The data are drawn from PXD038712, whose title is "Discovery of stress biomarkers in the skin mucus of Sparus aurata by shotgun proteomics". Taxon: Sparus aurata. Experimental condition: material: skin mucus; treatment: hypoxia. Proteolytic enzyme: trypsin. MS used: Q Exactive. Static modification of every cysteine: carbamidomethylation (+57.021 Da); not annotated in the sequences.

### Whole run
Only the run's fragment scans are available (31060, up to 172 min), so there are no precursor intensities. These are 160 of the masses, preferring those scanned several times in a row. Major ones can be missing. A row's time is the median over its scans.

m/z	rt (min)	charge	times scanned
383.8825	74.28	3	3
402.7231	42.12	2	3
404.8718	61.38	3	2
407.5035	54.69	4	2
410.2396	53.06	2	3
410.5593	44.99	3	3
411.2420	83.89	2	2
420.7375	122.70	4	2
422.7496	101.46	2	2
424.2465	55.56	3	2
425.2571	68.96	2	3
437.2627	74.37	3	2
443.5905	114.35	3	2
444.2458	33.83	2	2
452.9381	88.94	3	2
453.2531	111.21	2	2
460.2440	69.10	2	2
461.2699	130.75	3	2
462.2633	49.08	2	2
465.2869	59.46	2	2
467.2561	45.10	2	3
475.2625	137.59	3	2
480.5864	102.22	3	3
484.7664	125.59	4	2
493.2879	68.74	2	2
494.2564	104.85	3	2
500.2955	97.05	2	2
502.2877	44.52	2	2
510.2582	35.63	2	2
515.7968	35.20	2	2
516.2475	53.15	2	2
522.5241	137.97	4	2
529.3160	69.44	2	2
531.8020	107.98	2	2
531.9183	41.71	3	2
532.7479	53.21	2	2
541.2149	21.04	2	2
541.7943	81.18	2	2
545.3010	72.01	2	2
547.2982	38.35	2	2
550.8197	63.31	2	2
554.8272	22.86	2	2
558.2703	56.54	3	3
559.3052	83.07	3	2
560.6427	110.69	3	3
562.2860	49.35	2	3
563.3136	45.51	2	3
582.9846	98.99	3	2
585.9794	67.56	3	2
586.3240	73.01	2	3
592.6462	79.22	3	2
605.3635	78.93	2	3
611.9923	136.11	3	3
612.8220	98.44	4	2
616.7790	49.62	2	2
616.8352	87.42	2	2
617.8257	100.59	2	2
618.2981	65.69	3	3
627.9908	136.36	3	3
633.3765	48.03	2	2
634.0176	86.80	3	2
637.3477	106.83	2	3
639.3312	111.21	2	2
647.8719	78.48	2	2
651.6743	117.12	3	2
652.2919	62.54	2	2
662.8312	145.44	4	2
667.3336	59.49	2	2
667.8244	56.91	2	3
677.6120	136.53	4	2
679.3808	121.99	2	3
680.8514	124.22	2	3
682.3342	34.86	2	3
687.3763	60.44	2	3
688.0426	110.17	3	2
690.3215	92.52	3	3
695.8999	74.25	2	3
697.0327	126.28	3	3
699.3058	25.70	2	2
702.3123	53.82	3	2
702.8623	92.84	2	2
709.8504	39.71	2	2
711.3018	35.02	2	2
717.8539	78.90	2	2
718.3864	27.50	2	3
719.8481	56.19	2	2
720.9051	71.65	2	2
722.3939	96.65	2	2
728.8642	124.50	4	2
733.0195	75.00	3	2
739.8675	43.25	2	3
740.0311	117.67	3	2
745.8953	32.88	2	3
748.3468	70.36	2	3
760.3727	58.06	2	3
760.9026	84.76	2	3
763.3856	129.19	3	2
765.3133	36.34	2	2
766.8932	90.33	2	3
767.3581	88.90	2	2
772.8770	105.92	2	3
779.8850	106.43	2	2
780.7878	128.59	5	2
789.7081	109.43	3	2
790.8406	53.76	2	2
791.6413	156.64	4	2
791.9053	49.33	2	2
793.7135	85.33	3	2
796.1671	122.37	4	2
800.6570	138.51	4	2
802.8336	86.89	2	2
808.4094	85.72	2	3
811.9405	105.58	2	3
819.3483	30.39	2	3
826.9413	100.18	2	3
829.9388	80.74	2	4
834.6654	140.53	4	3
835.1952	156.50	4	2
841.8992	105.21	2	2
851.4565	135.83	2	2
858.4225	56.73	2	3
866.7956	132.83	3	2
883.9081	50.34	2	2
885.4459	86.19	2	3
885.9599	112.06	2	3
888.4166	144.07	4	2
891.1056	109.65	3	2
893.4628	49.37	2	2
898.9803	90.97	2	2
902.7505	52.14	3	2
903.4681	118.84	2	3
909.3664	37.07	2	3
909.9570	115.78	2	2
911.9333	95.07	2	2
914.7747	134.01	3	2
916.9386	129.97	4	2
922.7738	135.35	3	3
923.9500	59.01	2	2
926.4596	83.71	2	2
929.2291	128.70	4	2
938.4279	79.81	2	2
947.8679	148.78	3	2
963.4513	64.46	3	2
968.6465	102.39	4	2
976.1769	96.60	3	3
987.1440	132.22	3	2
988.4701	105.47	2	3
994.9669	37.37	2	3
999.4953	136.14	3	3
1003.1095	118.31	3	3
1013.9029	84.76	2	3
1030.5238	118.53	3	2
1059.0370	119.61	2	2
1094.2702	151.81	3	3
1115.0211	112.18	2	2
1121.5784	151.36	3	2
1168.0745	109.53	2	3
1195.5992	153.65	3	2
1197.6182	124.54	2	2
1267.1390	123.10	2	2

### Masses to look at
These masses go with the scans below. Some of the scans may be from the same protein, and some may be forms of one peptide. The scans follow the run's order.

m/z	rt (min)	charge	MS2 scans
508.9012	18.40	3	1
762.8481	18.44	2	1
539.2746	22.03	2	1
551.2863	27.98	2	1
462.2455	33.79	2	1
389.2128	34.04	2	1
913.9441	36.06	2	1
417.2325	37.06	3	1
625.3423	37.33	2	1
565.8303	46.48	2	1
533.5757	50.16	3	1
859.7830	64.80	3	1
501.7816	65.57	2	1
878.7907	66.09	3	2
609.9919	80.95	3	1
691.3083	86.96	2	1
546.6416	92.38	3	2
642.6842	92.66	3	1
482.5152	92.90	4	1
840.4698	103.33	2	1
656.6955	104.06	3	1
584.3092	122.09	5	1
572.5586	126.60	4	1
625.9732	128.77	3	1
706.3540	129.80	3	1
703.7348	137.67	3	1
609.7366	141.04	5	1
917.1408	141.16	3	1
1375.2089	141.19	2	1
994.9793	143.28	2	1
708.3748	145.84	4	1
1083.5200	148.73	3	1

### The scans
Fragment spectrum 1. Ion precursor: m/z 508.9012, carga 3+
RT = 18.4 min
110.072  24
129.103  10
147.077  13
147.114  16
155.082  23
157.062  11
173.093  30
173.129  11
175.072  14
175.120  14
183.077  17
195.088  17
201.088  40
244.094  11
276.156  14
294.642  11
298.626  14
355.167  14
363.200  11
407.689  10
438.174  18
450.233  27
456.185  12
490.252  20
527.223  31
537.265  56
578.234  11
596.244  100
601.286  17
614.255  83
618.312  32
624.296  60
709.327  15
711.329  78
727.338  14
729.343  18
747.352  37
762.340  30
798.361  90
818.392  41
Peaks accounted for: 110.07 [H immonium], 147.08 [SS-CO internal], 157.06 [SS-H2O internal], 175.07 [SS internal], 175.12 [y1+], 195.09 [b2+], 298.63 [b7-H2O++], 355.17 [b8-H2O++], 363.20 [y3+], 407.69 [b9++], 438.17 [b5-H2O+], 450.23 [y4+], 456.19 [b5+], 527.22 [b6+], 537.27 [y5+], 596.24 [b7-H2O+], 614.26 [b7+], 624.30 [y6+], 709.33 [b8-H2O+], 711.33 [y7+], 727.34 [b8+], 798.36 [y8+]
Leading candidate: HGSSSASLSSSSSTSR [confident, 99%]
From: Desmoplakin b (LOC115591463, A0A671W225)

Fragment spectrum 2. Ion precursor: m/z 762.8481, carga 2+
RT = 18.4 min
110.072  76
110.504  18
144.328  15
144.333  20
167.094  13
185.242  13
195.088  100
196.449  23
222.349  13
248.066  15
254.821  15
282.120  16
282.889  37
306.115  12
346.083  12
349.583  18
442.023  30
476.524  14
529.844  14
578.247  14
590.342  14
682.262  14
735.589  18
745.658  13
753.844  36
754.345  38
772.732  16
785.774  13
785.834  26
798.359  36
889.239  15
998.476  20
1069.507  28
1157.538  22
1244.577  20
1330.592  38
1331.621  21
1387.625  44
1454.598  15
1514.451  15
Peaks accounted for: 110.07 [H immonium], 167.09 [a2+], 195.09 [b2+], 282.12 [b3+], 753.84 [prec-H2O++], 754.35 [prec-NH3++], 798.36 [y8+], 998.48 [y10+], 1069.51 [y11+], 1330.59 [y14+], 1387.63 [y15+]
Leading candidate: HGSSSASLSSSSSTSR [fairly confident, 90%]
From: Desmoplakin b (LOC115591463, A0A671W225)

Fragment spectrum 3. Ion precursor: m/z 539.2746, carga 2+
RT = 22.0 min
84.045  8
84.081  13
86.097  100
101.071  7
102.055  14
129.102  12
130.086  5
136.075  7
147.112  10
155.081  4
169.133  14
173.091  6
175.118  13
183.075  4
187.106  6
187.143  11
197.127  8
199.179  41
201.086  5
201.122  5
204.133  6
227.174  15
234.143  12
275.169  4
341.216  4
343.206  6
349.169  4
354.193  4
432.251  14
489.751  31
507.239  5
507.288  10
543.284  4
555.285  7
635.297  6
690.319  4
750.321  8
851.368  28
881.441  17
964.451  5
Peaks accounted for: 84.05 [Q-NH3 immonium], 84.08 [K-NH3 immonium], 86.10 [L/I immonium], 101.07 [Q immonium], 129.10 [y1-H2O+], 130.09 [y1-NH3+], 147.11 [y1+], 199.18 [a2+], 227.17 [b2+], 234.14 [y2+], 349.17 [y3+], 507.24 [y5+], 635.30 [y6+], 750.32 [y7+], 851.37 [y8+], 964.45 [y9+]
Leading candidate: ILTDQSADSK [confident, 99%]
From: Desmoplakin b (LOC115591463, A0A671W225)

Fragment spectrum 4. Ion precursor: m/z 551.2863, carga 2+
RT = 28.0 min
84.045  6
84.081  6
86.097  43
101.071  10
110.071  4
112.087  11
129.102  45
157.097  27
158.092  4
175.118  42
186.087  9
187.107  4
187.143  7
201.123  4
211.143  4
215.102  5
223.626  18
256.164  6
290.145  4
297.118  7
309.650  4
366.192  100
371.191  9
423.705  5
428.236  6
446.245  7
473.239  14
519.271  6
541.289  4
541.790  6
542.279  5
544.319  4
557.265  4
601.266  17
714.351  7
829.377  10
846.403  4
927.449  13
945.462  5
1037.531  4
Peaks accounted for: 86.10 [L/I immonium], 112.09 [R-NH3 immonium], 129.10 [a2+], 157.10 [b2+], 158.09 [y1-NH3+], 175.12 [y1+], 187.11 [VD-CO internal], 215.10 [VD internal], 256.16 [b3+], 290.15 [y2+], 309.65 [y5++], 366.19 [y6++], 371.19 [b4+], 423.71 [y7++], 428.24 [y3-H2O+], 446.25 [y3+], 473.24 [y8++], 542.28 [prec-H2O++], 601.27 [y5-NH3+], 714.35 [y6-NH3+], 829.38 [y7-NH3+], 846.40 [y7+], 927.45 [b9+], 945.46 [y8+]
Leading candidate: GVVDIGDRDR [confident, 99%]
From: Desmoplakin b (LOC115591463, A0A671W225)

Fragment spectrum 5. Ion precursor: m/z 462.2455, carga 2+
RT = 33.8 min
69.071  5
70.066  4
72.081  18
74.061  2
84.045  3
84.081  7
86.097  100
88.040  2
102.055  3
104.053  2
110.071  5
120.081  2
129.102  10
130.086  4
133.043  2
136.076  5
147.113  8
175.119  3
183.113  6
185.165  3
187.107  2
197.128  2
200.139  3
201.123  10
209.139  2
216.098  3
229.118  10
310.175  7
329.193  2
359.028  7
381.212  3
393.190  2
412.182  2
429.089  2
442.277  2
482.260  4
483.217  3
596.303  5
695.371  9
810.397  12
Peaks accounted for: 72.08 [V immonium], 74.06 [T immonium], 84.08 [K-NH3 immonium], 86.10 [L/I immonium], 88.04 [D immonium], 129.10 [y1-H2O+], 130.09 [y1-NH3+], 136.08 [Y immonium], 147.11 [y1+], 201.12 [a2+], 216.10 [NT internal], 229.12 [b2+], 310.18 [y2+], 381.21 [y3+], 482.26 [y4+], 596.30 [y5+], 695.37 [y6+], 810.40 [y7+]
Leading candidate: IDVNTAYK [confident, 99%]
From: Desmoplakin b (LOC115591463, A0A671W225)

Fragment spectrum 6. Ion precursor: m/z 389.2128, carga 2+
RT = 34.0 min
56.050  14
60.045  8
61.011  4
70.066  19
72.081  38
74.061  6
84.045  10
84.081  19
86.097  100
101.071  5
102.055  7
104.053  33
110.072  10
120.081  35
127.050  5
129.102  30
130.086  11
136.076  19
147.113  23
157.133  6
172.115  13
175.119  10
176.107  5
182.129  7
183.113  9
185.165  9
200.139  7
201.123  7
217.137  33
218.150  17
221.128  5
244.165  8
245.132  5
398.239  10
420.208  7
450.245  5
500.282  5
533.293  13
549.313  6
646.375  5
Peaks accounted for: 60.05 [S immonium], 84.08 [K-NH3 immonium], 86.10 [L/I immonium], 104.05 [M immonium], 129.10 [y1-H2O+], 130.09 [y1-NH3+], 147.11 [y1+], 200.14 [y2-H2O+], 201.12 [y2-NH3+], 217.14 [a2+], 218.15 [y2+], 245.13 [b2+], 420.21 [y4+], 533.29 [y5+], 646.38 [y6+]
Leading candidate: MLLSDAK [confident, 99%]
From: Desmoplakin b (LOC115591463, A0A671W225)

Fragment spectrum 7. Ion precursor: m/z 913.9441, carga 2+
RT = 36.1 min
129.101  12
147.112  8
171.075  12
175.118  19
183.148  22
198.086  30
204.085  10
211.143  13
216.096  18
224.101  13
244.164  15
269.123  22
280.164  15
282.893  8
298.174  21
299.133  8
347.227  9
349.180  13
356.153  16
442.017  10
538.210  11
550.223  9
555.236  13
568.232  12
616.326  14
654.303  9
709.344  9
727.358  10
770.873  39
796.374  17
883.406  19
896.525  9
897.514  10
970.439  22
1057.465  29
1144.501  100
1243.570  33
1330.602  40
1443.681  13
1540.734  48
Peaks accounted for: 175.12 [y1+], 183.15 [PL-CO internal], 198.09 [b3-H2O+], 211.14 [PL internal], 216.10 [b3+], 269.12 [b4-H2O+], 280.16 [PLS-H2O internal], 298.17 [PLS internal], 349.18 [y3+], 709.34 [y7+], 770.87 [y16++], 796.37 [y8+], 883.41 [y9+], 970.44 [y10+], 1057.47 [y11+], 1144.50 [y12+], 1243.57 [y13+], 1330.60 [y14+], 1443.68 [y15+], 1540.73 [y16+]
Leading candidate: GASAPLSVSSSSSSSSVSSR [confident, 99%]
From: Desmoplakin b (LOC115591463, A0A671W225)

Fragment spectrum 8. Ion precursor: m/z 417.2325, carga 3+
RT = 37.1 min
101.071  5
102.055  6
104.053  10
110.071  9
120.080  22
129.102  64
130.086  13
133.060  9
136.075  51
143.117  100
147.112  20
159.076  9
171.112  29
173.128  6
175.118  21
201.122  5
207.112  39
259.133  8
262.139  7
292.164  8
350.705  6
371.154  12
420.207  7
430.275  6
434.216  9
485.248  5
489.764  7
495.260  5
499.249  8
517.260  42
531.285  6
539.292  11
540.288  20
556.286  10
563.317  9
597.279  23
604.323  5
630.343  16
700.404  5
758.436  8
Peaks accounted for: 129.10 [y1-H2O+], 130.09 [y1-NH3+], 136.08 [Y immonium], 143.12 [a2+], 147.11 [y1+], 159.08 [TG internal], 171.11 [b2+], 173.13 [VT-CO internal], 201.12 [VT internal], 259.13 [y5++], 262.14 [y2+], 292.16 [YK internal], 371.15 [PGTD internal], 420.21 [y4+], 489.76 [y9++], 499.25 [y5-H2O+], 517.26 [y5+], 531.29 [y10-H2O++], 540.29 [y10++], 630.34 [y6+], 758.44 [y7+]
Leading candidate: AVTGYKLPGTDK [confident, 99%]
From: Desmoplakin b (LOC115591463, A0A671W225)

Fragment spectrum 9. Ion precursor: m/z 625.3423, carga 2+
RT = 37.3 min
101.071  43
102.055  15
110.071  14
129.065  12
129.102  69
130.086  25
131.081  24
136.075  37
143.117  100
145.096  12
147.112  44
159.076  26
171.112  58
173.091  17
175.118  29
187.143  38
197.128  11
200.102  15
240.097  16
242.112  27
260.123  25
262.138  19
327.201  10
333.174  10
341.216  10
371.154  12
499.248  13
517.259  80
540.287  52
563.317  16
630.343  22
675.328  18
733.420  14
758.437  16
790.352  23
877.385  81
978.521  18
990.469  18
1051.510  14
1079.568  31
The same neutral mass as scan 8, at another charge and at about the same time. The peaks in common include scan 8's b2+, y1+, y2+, y5+, y6+, y7+ and y10++.
Peaks accounted for: 129.10 [y1-H2O+], 130.09 [y1-NH3+], 136.08 [Y immonium], 143.12 [a2+], 147.11 [y1+], 171.11 [b2+], 262.14 [y2+], 371.15 [PGTD internal], 499.25 [y5-H2O+], 517.26 [y5+], 540.29 [y10++], 630.34 [y6+], 733.42 [b7+], 758.44 [y7+], 978.52 [y9+], 1079.57 [y10+]
Leading candidate: AVTGYKLPGTDK [confident, 99%]
From: Desmoplakin b (LOC115591463, A0A671W225)
Likely interfering peptide: SATISDEEIER [z=2] - 159.08 [b2+], 175.12 [y1+], 260.12 [b3+], 675.33 [y5+], 790.35 [y6+], 877.39 [y7+], 990.47 [y8+]

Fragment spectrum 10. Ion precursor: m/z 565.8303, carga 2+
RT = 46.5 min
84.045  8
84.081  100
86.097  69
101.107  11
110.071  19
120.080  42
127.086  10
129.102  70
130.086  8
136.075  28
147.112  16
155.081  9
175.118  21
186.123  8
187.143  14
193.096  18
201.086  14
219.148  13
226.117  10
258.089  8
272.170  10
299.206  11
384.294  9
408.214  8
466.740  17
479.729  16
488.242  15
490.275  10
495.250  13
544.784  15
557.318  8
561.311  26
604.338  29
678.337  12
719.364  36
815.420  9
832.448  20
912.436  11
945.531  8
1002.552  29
Peaks accounted for: 84.08 [K-NH3 immonium], 86.10 [L/I immonium], 101.11 [a1+], 175.12 [y1+], 186.12 [b2+], 299.21 [b3+], 408.21 [y8-NH3++], 557.32 [prec-NH3++], 604.34 [y6+], 719.36 [y7+], 815.42 [y8-NH3+], 832.45 [y8+], 945.53 [y9+], 1002.55 [y10+]
Leading candidate: KGLIDGTTGLR [confident, 99%]
From: Desmoplakin b (LOC115591463, A0A671W225)

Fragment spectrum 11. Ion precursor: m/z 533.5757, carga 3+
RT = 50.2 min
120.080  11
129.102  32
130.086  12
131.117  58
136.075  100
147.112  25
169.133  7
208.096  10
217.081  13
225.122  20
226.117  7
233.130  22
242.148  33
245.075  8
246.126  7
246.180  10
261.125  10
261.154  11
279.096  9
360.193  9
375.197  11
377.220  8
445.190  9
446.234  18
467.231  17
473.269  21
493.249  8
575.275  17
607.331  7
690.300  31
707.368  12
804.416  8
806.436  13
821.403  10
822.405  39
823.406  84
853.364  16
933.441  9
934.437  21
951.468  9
Peaks accounted for: 129.10 [y1-H2O+], 130.09 [y1-NH3+], 136.08 [Y immonium], 147.11 [y1+], 242.15 [IAG internal], 261.15 [y2+], 375.20 [y3+], 446.23 [y4+], 575.28 [y5+], 690.30 [y6+], 853.36 [y7+]
Leading candidate: GSTCIAGVYDEANNK [confident, 99%]
From: Desmoplakin b (LOC115591463, A0A671W225)
Likely interfering peptide: M[Oxidation]LVAYPQTK [z=2] - 261.13 [b2+], 360.19 [b3+], 473.27 [y4+], 707.37 [y6+], 806.44 [y7+]

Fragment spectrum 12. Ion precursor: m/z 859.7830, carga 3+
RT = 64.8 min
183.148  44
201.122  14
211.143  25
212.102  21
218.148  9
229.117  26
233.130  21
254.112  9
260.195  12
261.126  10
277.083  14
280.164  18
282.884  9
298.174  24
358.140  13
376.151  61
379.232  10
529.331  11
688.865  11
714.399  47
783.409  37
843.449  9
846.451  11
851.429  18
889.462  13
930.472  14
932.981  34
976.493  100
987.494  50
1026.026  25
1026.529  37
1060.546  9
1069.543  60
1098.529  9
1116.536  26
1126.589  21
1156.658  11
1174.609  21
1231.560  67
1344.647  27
Peaks accounted for: 201.12 [y2-NH3+], 212.10 [b3-H2O+], 218.15 [y2+], 280.16 [PLS-H2O internal], 298.17 [PLS internal], 529.33 [y5+], 783.41 [y24+++], 889.46 [y18++], 932.98 [y19++], 976.49 [y20++], 1026.03 [y21++], 1026.53 [y21++ isotope], 1060.55 [y22-H2O++], 1069.54 [y22++], 1156.66 [y11+], 1174.61 [y24++]
Leading candidate: ASAPLSVSSSSSSSSVSSRPLSPTLAK [fairly confident, 90%]
From: Desmoplakin b (LOC115591463, A0A671W225)

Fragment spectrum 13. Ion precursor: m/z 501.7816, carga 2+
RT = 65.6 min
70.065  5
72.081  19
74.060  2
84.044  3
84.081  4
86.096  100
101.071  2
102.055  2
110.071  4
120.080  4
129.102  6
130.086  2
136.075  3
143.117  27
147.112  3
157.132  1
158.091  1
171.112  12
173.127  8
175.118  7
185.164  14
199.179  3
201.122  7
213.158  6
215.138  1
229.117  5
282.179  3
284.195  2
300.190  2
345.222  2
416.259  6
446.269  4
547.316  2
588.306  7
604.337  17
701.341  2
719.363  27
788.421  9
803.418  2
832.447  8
Against scan 10, the neutral mass is about 128.10 Da lighter. Shared peaks include scan 10's y1+, y6+, y7+ and y8+. Shifted by that mass: scan 10's b3+ to 171.11 (b2+ here).
Peaks accounted for: 74.06 [T immonium], 86.10 [L/I immonium], 143.12 [a2+], 158.09 [y1-NH3+], 171.11 [b2+], 175.12 [y1+], 201.12 [ID-CO internal], 229.12 [ID internal], 284.20 [b3+], 345.22 [y3+], 446.27 [y4+], 547.32 [y5+], 604.34 [y6+], 719.36 [y7+], 832.45 [y8+]
Leading candidate: GLIDGTTGLR [confident, 99%]
From: Desmoplakin b (LOC115591463, A0A671W225)

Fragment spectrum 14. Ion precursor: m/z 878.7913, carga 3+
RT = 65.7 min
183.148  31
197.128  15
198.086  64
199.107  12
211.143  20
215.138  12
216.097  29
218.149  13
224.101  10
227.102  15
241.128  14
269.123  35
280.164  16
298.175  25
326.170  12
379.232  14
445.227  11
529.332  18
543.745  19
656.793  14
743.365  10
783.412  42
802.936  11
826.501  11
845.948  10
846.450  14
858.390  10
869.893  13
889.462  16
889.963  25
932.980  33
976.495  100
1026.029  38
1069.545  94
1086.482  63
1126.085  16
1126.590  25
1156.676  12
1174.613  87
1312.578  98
Relative to scan 12, the neutral mass is about 57.02 Da heavier. Shared peaks include that scan's y2+, y5+, y18++, y19++, y20++, y21++, y22++ and y24++.
Peaks accounted for: 183.15 [PL-CO internal], 198.09 [b3-H2O+], 199.11 [PT internal], 211.14 [PL internal], 216.10 [b3+], 218.15 [y2+], 269.12 [b4-H2O+], 280.16 [PLS-H2O internal], 298.18 [PLS internal], 529.33 [y5+], 826.50 [y8+], 845.95 [y17++], 846.45 [y17++ isotope], 889.46 [y18++], 889.96 [y18++ isotope], 932.98 [y19++], 976.50 [y20++], 1026.03 [y21++], 1069.55 [y22++], 1126.09 [y23++], 1126.59 [y23++ isotope], 1174.61 [y24++]
Leading candidate: GASAPLSVSSSSSSSSVSSRPLSPTLAK [fairly confident, 90%]
From: Desmoplakin b (LOC115591463, A0A671W225)
Likely interfering peptide: LTETPEPMDVENPER [z=2] - 215.14 [b2+], 445.23 [b4+], 743.37 [y6+], 858.39 [y7+], 1086.48 [y9+], 1312.58 [y11+]

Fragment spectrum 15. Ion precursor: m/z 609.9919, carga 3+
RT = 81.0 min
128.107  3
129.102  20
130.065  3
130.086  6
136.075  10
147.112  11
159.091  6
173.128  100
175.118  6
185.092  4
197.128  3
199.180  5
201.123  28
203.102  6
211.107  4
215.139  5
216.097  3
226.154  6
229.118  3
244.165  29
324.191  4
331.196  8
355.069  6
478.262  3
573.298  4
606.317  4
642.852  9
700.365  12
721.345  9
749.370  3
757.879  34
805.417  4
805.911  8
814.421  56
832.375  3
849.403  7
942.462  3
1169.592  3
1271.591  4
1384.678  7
Peaks accounted for: 129.10 [y1-H2O+], 130.09 [y1-NH3+], 147.11 [y1+], 173.13 [a2+], 185.09 [SP internal], 201.12 [b2+], 216.10 [QS internal], 226.15 [y2-H2O+], 229.12 [LD internal], 244.17 [y2+], 331.20 [y3+], 573.30 [y5+], 642.85 [y11++], 700.37 [y12++], 749.37 [y13-NH3++], 757.88 [y13++], 805.42 [y14-H2O++], 805.91 [y14-NH3++], 814.42 [y14++]
Leading candidate: SLLDDNLRQSLNQSPK [confident, 99%]
From: Desmoplakin b (LOC115591463, A0A671W225)

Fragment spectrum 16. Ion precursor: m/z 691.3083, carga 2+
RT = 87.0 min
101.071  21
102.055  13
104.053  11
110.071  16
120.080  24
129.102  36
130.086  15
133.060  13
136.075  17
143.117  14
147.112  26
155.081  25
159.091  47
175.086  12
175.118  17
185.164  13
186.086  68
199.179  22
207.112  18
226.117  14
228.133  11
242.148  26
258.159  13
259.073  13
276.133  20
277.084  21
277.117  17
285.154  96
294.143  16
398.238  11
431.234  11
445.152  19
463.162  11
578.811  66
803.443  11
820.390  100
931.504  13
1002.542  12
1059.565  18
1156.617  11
Peaks accounted for: 101.07 [Q immonium], 102.06 [a1+], 104.05 [M immonium], 136.08 [Y immonium], 159.09 [W immonium], 175.12 [y1+], 259.07 [b2-H2O+], 277.08 [b2+], 431.23 [y4+], 445.15 [b3-H2O+], 463.16 [b3+], 820.39 [y7+]
Leading candidate: EM[Oxidation]WVPYEAGQR [fairly confident, 90%]
From: Desmoplakin b (LOC115591463, A0A671W225)
Likely interfering peptide: LIPGAGATEIELAK [z=2] - 147.11 [y1+], 803.44 [y7+], 931.50 [y9+], 1002.54 [y10+], 1059.57 [y11+], 1156.62 [y12+]

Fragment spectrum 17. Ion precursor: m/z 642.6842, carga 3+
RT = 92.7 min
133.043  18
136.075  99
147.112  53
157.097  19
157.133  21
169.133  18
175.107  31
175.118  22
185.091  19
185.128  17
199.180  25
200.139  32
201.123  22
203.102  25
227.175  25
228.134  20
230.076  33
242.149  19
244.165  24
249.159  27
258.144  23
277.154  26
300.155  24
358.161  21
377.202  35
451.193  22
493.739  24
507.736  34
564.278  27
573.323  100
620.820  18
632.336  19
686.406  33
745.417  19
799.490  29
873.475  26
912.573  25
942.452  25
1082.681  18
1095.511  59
Peaks accounted for: 133.04 [a1+], 147.11 [y1+], 258.14 [y2-H2O+], 377.20 [y3+], 451.19 [b8++], 507.74 [b9++], 564.28 [b10++], 573.32 [y5+], 620.82 [b11++], 686.41 [y6+], 799.49 [y7+], 912.57 [y8+], 1082.68 [y10+]
Leading candidate: CKTESHTGLLLLPVTEK [confident, 99%]
From: Desmoplakin b (LOC115591463, A0A671W225)

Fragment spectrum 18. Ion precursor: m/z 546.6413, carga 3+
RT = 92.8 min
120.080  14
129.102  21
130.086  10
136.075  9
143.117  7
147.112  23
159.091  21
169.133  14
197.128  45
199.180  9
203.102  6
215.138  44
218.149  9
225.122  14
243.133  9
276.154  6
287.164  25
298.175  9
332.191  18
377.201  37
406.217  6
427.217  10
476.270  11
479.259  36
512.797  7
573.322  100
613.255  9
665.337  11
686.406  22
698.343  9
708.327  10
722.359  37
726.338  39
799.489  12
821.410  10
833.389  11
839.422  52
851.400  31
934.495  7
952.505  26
Compared with scan 17, the neutral mass is about 288.13 Da lighter. Shared peaks include scan 17's y1+, y3+, y5+, y6+ and y7+.
Peaks accounted for: 129.10 [y1-H2O+], 130.09 [y1-NH3+], 147.11 [y1+], 169.13 [PV-CO internal], 197.13 [PV internal], 203.10 [a2+], 276.15 [y2+], 287.16 [y5++], 298.18 [PVT internal], 377.20 [y3+], 427.22 [PVTE internal], 476.27 [y4+], 573.32 [y5+], 613.26 [b6+], 686.41 [y6+], 698.34 [a7+], 708.33 [b7-H2O+], 726.34 [b7+], 799.49 [y7+], 821.41 [b8-H2O+], 839.42 [b8+], 934.50 [b9-H2O+], 952.51 [b9+]
Leading candidate: TESHTGLLLLPVTEK [confident, 99%]
From: Desmoplakin b (LOC115591463, A0A671W225)

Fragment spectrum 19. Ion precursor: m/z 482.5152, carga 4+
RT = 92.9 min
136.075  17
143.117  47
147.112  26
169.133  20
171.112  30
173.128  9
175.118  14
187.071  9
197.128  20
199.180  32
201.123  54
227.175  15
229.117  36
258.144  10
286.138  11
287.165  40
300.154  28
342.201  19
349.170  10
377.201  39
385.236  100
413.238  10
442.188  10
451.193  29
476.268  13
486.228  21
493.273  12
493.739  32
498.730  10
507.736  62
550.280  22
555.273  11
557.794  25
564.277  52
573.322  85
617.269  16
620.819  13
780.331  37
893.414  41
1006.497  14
Peaks accounted for: 147.11 [y1+], 258.14 [y2-H2O+], 287.17 [y5++], 377.20 [y3+], 442.19 [b8-H2O++], 451.19 [b8++], 476.27 [y4+], 498.73 [b9-H2O++], 507.74 [b9++], 555.27 [b10-H2O++], 564.28 [b10++], 573.32 [y5+], 620.82 [b11++]
Leading candidate: CKTESHTGLLLLPVTEK at M+1 [confident, 99%]
From: Desmoplakin b (LOC115591463, A0A671W225)

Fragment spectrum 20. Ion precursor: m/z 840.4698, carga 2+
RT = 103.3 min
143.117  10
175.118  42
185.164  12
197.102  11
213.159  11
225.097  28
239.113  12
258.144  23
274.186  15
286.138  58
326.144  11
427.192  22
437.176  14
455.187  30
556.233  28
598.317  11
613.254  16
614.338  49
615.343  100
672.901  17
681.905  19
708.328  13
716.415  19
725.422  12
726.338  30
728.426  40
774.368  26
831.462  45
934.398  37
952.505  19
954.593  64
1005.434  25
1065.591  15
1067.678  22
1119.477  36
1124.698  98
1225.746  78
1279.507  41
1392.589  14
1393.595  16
Peaks accounted for: 175.12 [y1+], 197.10 [SH-CO internal], 225.10 [SH internal], 239.11 [HT internal], 326.14 [SHT internal], 427.19 [a4+], 437.18 [b4-H2O+], 455.19 [b4+], 556.23 [b5+], 598.32 [y5-NH3+], 613.25 [b6+], 615.34 [y5+], 672.90 [y12-H2O++], 681.91 [y12++], 708.33 [b7-H2O+], 716.42 [y13-H2O++], 725.42 [y13++], 726.34 [b7+], 728.43 [y6+], 831.46 [prec-H2O++], 952.51 [b9+], 954.59 [y8+], 1065.59 [b10+], 1067.68 [y9+], 1124.70 [y10+], 1225.75 [y11+]
Leading candidate: TESHTGLILLPITER [confident, 99%]
From: Desmoplakin b (LOC115591463, A0A671W225)
Likely interfering peptide: DGILCNACCPGWVR [z=2] - 274.19 [y2+], 286.14 [b3+], 614.34 [y5+], 774.37 [y6+], 934.40 [y7+], 1005.43 [y8+], 1119.48 [y9+], 1279.51 [y10+], 1392.59 [y11+]

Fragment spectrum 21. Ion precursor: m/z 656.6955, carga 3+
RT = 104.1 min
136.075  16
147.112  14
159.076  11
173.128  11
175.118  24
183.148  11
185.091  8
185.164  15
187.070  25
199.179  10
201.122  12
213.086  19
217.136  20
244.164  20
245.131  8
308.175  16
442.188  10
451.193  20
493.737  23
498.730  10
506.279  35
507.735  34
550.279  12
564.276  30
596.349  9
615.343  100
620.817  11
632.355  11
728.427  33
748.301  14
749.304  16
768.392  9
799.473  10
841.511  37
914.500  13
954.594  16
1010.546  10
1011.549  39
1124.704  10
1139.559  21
Compared with scan 20, the neutral mass is about 288.14 Da heavier. The peaks in common include that scan's y1+, y5+, y6+, y8+ and y10+.
Peaks accounted for: 159.08 [TG internal], 175.12 [y1+], 308.18 [y5++], 442.19 [b8-H2O++], 451.19 [b8++], 498.73 [b9-H2O++], 507.74 [b9++], 564.28 [b10++], 615.34 [y5+], 620.82 [b11++], 728.43 [y6+], 841.51 [y7+], 954.59 [y8+], 1124.70 [y10+]
Leading candidate: CKTESHTGLILLPITER [fairly confident, 90%]
From: Desmoplakin b (LOC115591463, A0A671W225)

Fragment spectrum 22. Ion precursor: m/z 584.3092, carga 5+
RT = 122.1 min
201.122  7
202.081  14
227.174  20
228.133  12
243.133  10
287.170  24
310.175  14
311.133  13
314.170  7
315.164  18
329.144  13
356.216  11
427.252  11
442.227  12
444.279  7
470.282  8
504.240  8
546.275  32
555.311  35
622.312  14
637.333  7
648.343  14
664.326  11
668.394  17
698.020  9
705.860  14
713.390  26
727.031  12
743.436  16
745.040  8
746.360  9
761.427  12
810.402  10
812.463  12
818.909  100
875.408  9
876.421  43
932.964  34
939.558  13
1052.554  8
Peaks accounted for: 202.08 [SGG internal], 227.17 [b2+], 228.13 [GGI internal], 243.13 [LE internal], 310.18 [y2+], 311.13 [EAQ-H2O internal], 314.17 [LEA internal], 315.16 [VNT internal], 329.14 [EAQ internal], 356.22 [b3+], 427.25 [b4+], 442.23 [LEAQ internal], 546.28 [y14+++], 555.31 [b5+], 622.31 [y16+++], 637.33 [y11++], 668.39 [b6+], 698.02 [y19+++], 705.86 [y12++], 727.03 [y20+++], 810.40 [y7+], 818.91 [y14++], 876.42 [y15++], 932.96 [y16++]
Leading candidate: LLEAQIASGGIIDPEHGHRIDVNTAYK [confident, 99%]
From: Desmoplakin b (LOC115591463, A0A671W225)

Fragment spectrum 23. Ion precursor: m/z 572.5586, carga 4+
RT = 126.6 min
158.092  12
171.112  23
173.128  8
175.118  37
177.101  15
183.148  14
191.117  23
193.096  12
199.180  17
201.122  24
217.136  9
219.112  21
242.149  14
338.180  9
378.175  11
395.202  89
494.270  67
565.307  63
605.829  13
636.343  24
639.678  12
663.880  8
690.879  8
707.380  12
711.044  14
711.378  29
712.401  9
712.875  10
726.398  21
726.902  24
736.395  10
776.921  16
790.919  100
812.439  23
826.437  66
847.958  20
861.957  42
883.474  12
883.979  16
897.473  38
Peaks accounted for: 158.09 [y1-NH3+], 171.11 [IG internal], 175.12 [y1+], 242.15 [AAV internal], 338.18 [y2+], 378.18 [y3-NH3+], 395.20 [y3+], 494.27 [y4+], 565.31 [y5+], 636.34 [y6+], 639.68 [y18+++], 690.88 [b13++], 707.38 [y7+], 711.04 [y20+++], 711.38 [y20+++ isotope], 726.40 [b14++], 726.90 [b14++ isotope], 790.92 [b15++], 826.44 [b16++], 861.96 [b17++], 897.47 [b18++]
Leading candidate: GVVDIGDRDRLLAAEAAAVGYR [confident, 99%]
From: Desmoplakin b (LOC115591463, A0A671W225)

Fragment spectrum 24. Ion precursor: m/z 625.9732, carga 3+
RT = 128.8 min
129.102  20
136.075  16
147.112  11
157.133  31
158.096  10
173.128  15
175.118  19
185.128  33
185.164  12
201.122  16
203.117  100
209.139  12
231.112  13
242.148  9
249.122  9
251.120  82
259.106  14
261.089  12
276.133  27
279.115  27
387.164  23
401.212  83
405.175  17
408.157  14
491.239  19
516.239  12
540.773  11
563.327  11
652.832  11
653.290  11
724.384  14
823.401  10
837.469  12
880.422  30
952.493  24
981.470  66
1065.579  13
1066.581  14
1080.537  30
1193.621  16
Peaks accounted for: 173.13 [VT-CO internal], 175.12 [y1+], 201.12 [VT internal], 242.15 [QL internal], 251.12 [a2+], 261.09 [ME internal], 276.13 [FQ internal], 279.12 [b2+], 387.16 [EFQ-H2O internal], 401.21 [y3+], 405.18 [EFQ internal], 408.16 [b3+], 491.24 [y9++], 516.24 [y4+], 540.77 [y10++], 652.83 [y12-NH3++], 823.40 [y7+], 880.42 [y8+], 981.47 [y9+], 1080.54 [y10+], 1193.62 [y11+]
Leading candidate: FMEFQLVTGGLHDPER [confident, 99%]
From: Desmoplakin b (LOC115591463, A0A671W225)
Likely interfering peptide: LALDIEIATYK [z=2] - 147.11 [y1+], 185.13 [b2+], 724.38 [y6+], 837.47 [y7+], 952.49 [y8+], 1065.58 [y9+]

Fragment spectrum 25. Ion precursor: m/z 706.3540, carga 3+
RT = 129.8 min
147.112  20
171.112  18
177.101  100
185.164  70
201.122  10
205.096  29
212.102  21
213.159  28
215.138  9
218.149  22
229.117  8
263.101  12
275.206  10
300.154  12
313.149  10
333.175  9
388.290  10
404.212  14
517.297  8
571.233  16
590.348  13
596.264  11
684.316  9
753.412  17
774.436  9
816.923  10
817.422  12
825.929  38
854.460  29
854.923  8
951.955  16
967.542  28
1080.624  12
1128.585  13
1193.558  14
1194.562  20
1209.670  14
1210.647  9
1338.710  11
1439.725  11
Peaks accounted for: 147.11 [y1+], 177.10 [a2+], 201.12 [DL-CO internal], 205.10 [b2+], 212.10 [PN internal], 215.14 [LT internal], 229.12 [DL internal], 263.10 [FD internal], 275.21 [y2+], 313.15 [PNT internal], 388.29 [y3+], 571.23 [PNTEE internal], 590.35 [y5+], 684.32 [PNTEEI internal], 753.41 [y6+], 816.92 [y14-H2O++], 817.42 [y14-NH3++], 825.93 [y14++], 854.46 [y7+], 967.54 [y8+], 1080.62 [y9+], 1209.67 [y10+], 1338.71 [y11+]
Leading candidate: GFFDPNTEEILTYSDLKK [confident, 99%]
From: Desmoplakin b (LOC115591463, A0A671W225)

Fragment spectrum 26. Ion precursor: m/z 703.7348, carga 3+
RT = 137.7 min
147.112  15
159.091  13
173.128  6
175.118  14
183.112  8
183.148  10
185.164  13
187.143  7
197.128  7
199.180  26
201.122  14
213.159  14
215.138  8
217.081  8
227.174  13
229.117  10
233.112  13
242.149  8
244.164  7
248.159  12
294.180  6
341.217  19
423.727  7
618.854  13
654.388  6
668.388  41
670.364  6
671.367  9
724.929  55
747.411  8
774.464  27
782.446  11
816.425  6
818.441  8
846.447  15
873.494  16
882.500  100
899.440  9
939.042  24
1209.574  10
Peaks accounted for: 173.13 [TV-CO internal], 183.11 [TV-H2O internal], 185.16 [VL-CO internal], 187.14 [IT-CO internal], 197.13 [IT-H2O internal], 201.12 [TV internal], 213.16 [VL internal], 215.14 [IT internal], 217.08 [TD internal], 229.12 [DL internal], 233.11 [y2+], 341.22 [QVL internal], 618.85 [b11++], 668.39 [b12++], 724.93 [b13++], 774.46 [b14++], 873.49 [y8+], 882.50 [b16++], 939.04 [b17++]
Leading candidate: KPITVQGLRDQVLVTDLVD [fairly confident, 90%]
From: Desmoplakin b (LOC115591463, A0A671W225)

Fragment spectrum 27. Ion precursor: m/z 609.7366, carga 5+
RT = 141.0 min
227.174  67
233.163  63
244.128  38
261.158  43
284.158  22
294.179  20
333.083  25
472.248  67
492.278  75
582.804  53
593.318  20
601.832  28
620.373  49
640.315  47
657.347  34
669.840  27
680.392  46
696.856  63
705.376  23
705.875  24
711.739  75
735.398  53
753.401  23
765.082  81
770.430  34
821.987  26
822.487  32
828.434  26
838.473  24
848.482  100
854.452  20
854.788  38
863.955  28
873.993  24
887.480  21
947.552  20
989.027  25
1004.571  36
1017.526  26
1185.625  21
Peaks accounted for: 227.17 [b2+], 233.16 [IF-CO internal], 244.13 [DK internal], 261.16 [IF internal], 284.16 [PVS internal], 294.18 [y2+], 333.08 [DCG internal], 492.28 [y4+], 582.80 [y10++], 620.37 [y5+], 640.32 [y11++], 696.86 [y12++], 735.40 [y6+], 753.40 [y13++], 770.43 [b14++], 848.48 [y7+], 947.55 [y8+], 1004.57 [y9+]
Leading candidate: LIFDGVRKPVSAQQLLDCGVLDKPTFK [fairly confident, 90%]
From: Desmoplakin b (LOC115591463, A0A671W225)

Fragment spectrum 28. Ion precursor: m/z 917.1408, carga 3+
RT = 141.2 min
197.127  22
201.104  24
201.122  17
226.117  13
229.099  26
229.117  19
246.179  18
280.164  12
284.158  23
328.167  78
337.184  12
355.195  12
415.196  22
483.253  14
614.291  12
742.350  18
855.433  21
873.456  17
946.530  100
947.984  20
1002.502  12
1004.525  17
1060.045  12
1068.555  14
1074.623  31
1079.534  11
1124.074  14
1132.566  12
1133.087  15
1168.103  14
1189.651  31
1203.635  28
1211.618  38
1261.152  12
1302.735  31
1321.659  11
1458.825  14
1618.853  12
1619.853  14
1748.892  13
Peaks accounted for: 197.13 [PV internal], 201.10 [a2+], 201.12 [LD-CO internal], 229.10 [b2+], 229.12 [LD internal], 246.18 [y2+], 284.16 [PVS internal], 328.17 [b3+], 355.20 [PVSA internal], 415.20 [b4+], 483.25 [PVSAQ internal], 614.29 [b6+], 742.35 [b7+], 855.43 [b8+], 873.46 [y23+++], 946.53 [y8+], 947.98 [y16++], 1002.50 [b9+], 1004.53 [y17++], 1060.05 [y18-NH3++], 1068.56 [y18++], 1074.62 [y9+], 1124.07 [y19-NH3++], 1168.10 [y20++], 1189.65 [y10+], 1211.62 [y21++], 1261.15 [y22++], 1302.74 [y11+], 1458.83 [y13+], 1618.85 [y14+], 1619.85 [y14+ isotope]
Leading candidate: MPVSAQQLFECGVLDKPTFNQLVK [confident, 98%]
From: Desmoplakin b (LOC115591463, A0A671W225)

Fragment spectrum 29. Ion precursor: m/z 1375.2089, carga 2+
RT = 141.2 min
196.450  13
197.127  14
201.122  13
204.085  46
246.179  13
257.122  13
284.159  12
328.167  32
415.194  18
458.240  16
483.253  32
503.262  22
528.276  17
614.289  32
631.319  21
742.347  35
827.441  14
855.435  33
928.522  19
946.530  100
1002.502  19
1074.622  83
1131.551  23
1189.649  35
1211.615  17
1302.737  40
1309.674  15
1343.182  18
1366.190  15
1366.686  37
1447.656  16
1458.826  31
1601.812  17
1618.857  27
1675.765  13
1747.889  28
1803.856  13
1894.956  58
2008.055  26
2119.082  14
The same neutral mass as scan 28, at another charge and at about the same time. Shared peaks include that scan's y2+, y8+, y9+, y10+, y11+, y13+, y14+ and y21++.
Peaks accounted for: 197.13 [PV internal], 246.18 [y2+], 257.12 [QQ internal], 284.16 [PVS internal], 328.17 [b3+], 415.19 [b4+], 483.25 [PVSAQ internal], 614.29 [b6+], 742.35 [b7+], 827.44 [a8+], 855.44 [b8+], 928.52 [y8-H2O+], 946.53 [y8+], 1002.50 [b9+], 1074.62 [y9+], 1131.55 [b10+], 1189.65 [y10+], 1211.62 [y21++], 1302.74 [y11+], 1309.67 [y23++], 1366.19 [prec-H2O++], 1366.69 [prec-NH3++], 1447.66 [b13+], 1458.83 [y13+], 1601.81 [y14-NH3+], 1618.86 [y14+], 1675.77 [b15+], 1747.89 [y15+], 1803.86 [b16+], 1894.96 [y16+], 2008.06 [y17+], 2119.08 [y18-NH3+]
Leading candidate: MPVSAQQLFECGVLDKPTFNQLVK [confident, 99%]
From: Desmoplakin b (LOC115591463, A0A671W225)

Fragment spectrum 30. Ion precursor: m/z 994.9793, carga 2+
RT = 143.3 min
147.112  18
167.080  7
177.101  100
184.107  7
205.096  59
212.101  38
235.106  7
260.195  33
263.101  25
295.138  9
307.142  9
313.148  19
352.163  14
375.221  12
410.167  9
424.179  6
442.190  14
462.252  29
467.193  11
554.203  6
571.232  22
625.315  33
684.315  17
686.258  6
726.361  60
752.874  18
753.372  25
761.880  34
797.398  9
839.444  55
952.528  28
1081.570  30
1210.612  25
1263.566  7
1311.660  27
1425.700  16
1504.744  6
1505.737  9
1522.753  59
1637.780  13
Against scan 25, this peptide measures about 128.10 Da lighter. Recurring here: that scan's b2+ and y1+. Shifted by that mass: that scan's y3+ to 260.20 (y2+ here), y5+ to 462.25 (y4+ here), y6+ to 625.32 (y5+ here), y7+ to 726.36 (y6+ here), y8+ to 839.44 (y7+ here).
Peaks accounted for: 147.11 [y1+], 177.10 [a2+], 184.11 [PN-CO internal], 205.10 [b2+], 212.10 [PN internal], 235.11 [FD-CO internal], 260.20 [y2+], 263.10 [FD internal], 295.14 [PNT-H2O internal], 313.15 [PNT internal], 352.16 [b3+], 375.22 [y3+], 410.17 [FFD internal], 442.19 [PNTE internal], 462.25 [y4+], 467.19 [b4+], 571.23 [PNTEE internal], 625.32 [y5+], 684.32 [PNTEEI internal], 726.36 [y6+], 752.87 [y13-H2O++], 753.37 [y13-NH3++], 761.88 [y13++], 839.44 [y7+], 952.53 [y8+], 1081.57 [y9+], 1210.61 [y10+], 1311.66 [y11+], 1425.70 [y12+], 1504.74 [y13-H2O+], 1505.74 [y13-NH3+], 1522.75 [y13+], 1637.78 [y14+]
Leading candidate: GFFDPNTEEILTYSDLK [confident, 99%]
From: Desmoplakin b (LOC115591463, A0A671W225)

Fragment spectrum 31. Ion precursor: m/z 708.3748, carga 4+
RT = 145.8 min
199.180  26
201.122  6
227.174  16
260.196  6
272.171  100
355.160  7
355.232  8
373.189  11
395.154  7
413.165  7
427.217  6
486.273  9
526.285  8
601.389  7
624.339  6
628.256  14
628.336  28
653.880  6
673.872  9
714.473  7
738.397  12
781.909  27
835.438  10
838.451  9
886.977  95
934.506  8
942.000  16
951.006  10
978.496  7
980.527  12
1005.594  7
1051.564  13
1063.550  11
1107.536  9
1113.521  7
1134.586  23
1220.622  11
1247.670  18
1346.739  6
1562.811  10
Peaks accounted for: 272.17 [y2+], 355.16 [PEQ internal], 373.19 [b3+], 486.27 [b4+], 628.26 [PEQSAD internal], 1051.56 [y20-NH3++], 1113.52 [b10+], 1220.62 [y23-H2O++]
Leading candidate: QMLLPEQSADLLLEAQAATGHIIDPR [tentative, 60%]
From: Desmoplakin b (LOC115591463, A0A671W225), if the peptide is right

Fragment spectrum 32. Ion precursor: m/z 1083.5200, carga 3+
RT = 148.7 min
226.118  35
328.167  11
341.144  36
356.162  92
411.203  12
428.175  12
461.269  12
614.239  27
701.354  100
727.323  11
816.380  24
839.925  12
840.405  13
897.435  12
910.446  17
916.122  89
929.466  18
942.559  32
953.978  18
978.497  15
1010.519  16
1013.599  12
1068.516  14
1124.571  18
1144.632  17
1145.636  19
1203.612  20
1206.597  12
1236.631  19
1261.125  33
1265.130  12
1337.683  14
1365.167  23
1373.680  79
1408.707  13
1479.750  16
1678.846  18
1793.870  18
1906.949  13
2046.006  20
Peaks accounted for: 226.12 [PQ internal], 328.17 [a3+], 341.14 [PQD internal], 356.16 [b3+], 428.18 [PQDS internal], 614.24 [PQDSAD internal], 701.35 [y6+], 816.38 [y7+], 839.93 [y16++], 897.44 [y17++], 929.47 [y8+], 953.98 [y18++], 1010.52 [y19++], 1124.57 [y21++], 1203.61 [y23++], 1236.63 [y11+], 1261.13 [y24++], 1337.68 [y12+], 1408.71 [y13+], 1479.75 [y14+], 1678.85 [y16+], 1793.87 [y17+], 1906.95 [y18+]
Leading candidate: [Gln->pyro-Glu]-QMLM[Oxidation]PQDSADLLLDAQAATGHIIDPTNNQK [confident, 98%]
From: Desmoplakin b (LOC115591463, A0A671W225)

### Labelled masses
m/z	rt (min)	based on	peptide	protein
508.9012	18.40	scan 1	HGSSSASLSSSSSTSR	Desmoplakin b (A0A671W225)
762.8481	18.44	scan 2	HGSSSASLSSSSSTSR	Desmoplakin b (A0A671W225)
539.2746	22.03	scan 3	ILTDQSADSK	Desmoplakin b (A0A671W225)
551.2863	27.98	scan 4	GVVDIGDRDR	Desmoplakin b (A0A671W225)
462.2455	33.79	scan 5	IDVNTAYK	Desmoplakin b (A0A671W225)
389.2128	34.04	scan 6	MLLSDAK	Desmoplakin b (A0A671W225)
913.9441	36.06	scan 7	GASAPLSVSSSSSSSSVSSR	Desmoplakin b (A0A671W225)
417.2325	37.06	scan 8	AVTGYKLPGTDK	Desmoplakin b (A0A671W225)
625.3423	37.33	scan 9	AVTGYKLPGTDK	Desmoplakin b (A0A671W225)
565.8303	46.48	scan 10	KGLIDGTTGLR	Desmoplakin b (A0A671W225)
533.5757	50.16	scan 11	GSTCIAGVYDEANNK	Desmoplakin b (A0A671W225)
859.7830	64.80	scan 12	ASAPLSVSSSSSSSSVSSRPLSPTLAK	Desmoplakin b (A0A671W225)
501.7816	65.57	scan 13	GLIDGTTGLR	Desmoplakin b (A0A671W225)
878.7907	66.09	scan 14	GASAPLSVSSSSSSSSVSSRPLSPTLAK	Desmoplakin b (A0A671W225)
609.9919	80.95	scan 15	SLLDDNLRQSLNQSPK	Desmoplakin b (A0A671W225)
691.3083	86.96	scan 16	EM[Oxidation]WVPYEAGQR	Desmoplakin b (A0A671W225)
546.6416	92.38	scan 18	TESHTGLLLLPVTEK	Desmoplakin b (A0A671W225)
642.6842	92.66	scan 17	CKTESHTGLLLLPVTEK	Desmoplakin b (A0A671W225)
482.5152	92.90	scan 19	CKTESHTGLLLLPVTEK at M+1	Desmoplakin b (A0A671W225)
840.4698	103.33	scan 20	TESHTGLILLPITER	Desmoplakin b (A0A671W225)
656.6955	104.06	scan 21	CKTESHTGLILLPITER	Desmoplakin b (A0A671W225)
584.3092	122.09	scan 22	LLEAQIASGGIIDPEHGHRIDVNTAYK	Desmoplakin b (A0A671W225)
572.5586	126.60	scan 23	GVVDIGDRDRLLAAEAAAVGYR	Desmoplakin b (A0A671W225)
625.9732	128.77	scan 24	FMEFQLVTGGLHDPER	Desmoplakin b (A0A671W225)
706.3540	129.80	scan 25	GFFDPNTEEILTYSDLKK	Desmoplakin b (A0A671W225)
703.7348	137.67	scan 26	KPITVQGLRDQVLVTDLVD	Desmoplakin b (A0A671W225)
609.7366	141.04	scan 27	LIFDGVRKPVSAQQLLDCGVLDKPTFK	Desmoplakin b (A0A671W225)
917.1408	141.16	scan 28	MPVSAQQLFECGVLDKPTFNQLVK	Desmoplakin b (A0A671W225)
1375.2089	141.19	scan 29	MPVSAQQLFECGVLDKPTFNQLVK	Desmoplakin b (A0A671W225)
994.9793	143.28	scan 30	GFFDPNTEEILTYSDLK	Desmoplakin b (A0A671W225)
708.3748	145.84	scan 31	QMLLPEQSADLLLEAQAATGHIIDPR (uncertain)	Desmoplakin b (A0A671W225), if the peptide is right
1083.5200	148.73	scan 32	[Gln->pyro-Glu]-QMLM[Oxidation]PQDSADLLLDAQAATGHIIDPTNNQK	Desmoplakin b (A0A671W225)

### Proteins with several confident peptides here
- Scans 1, 2, 3, 4, 5, 6, 7, 8, 9, 10, 11, 12, 13, 14, 15, 16, 17, 18, 19, 20, 21, 22, 23, 24, 25, 26, 27, 28, 29, 30 and 32: 27 peptides of Desmoplakin b (LOC115591463, A0A671W225). These scans cover residues 3157-3183, 3220-3226, 3228-3257, 3378-3394, 3407-3430, 3510-3531, 3547-3557, 3586-3601, 3621-3637, 3880-3898, 3930-3944, 4009-4020, 4041-4067, 4078-4105, 4240-4255, 4346-4373 and 4519-4545 of its 4676 residues. Scan 31 may belong here too.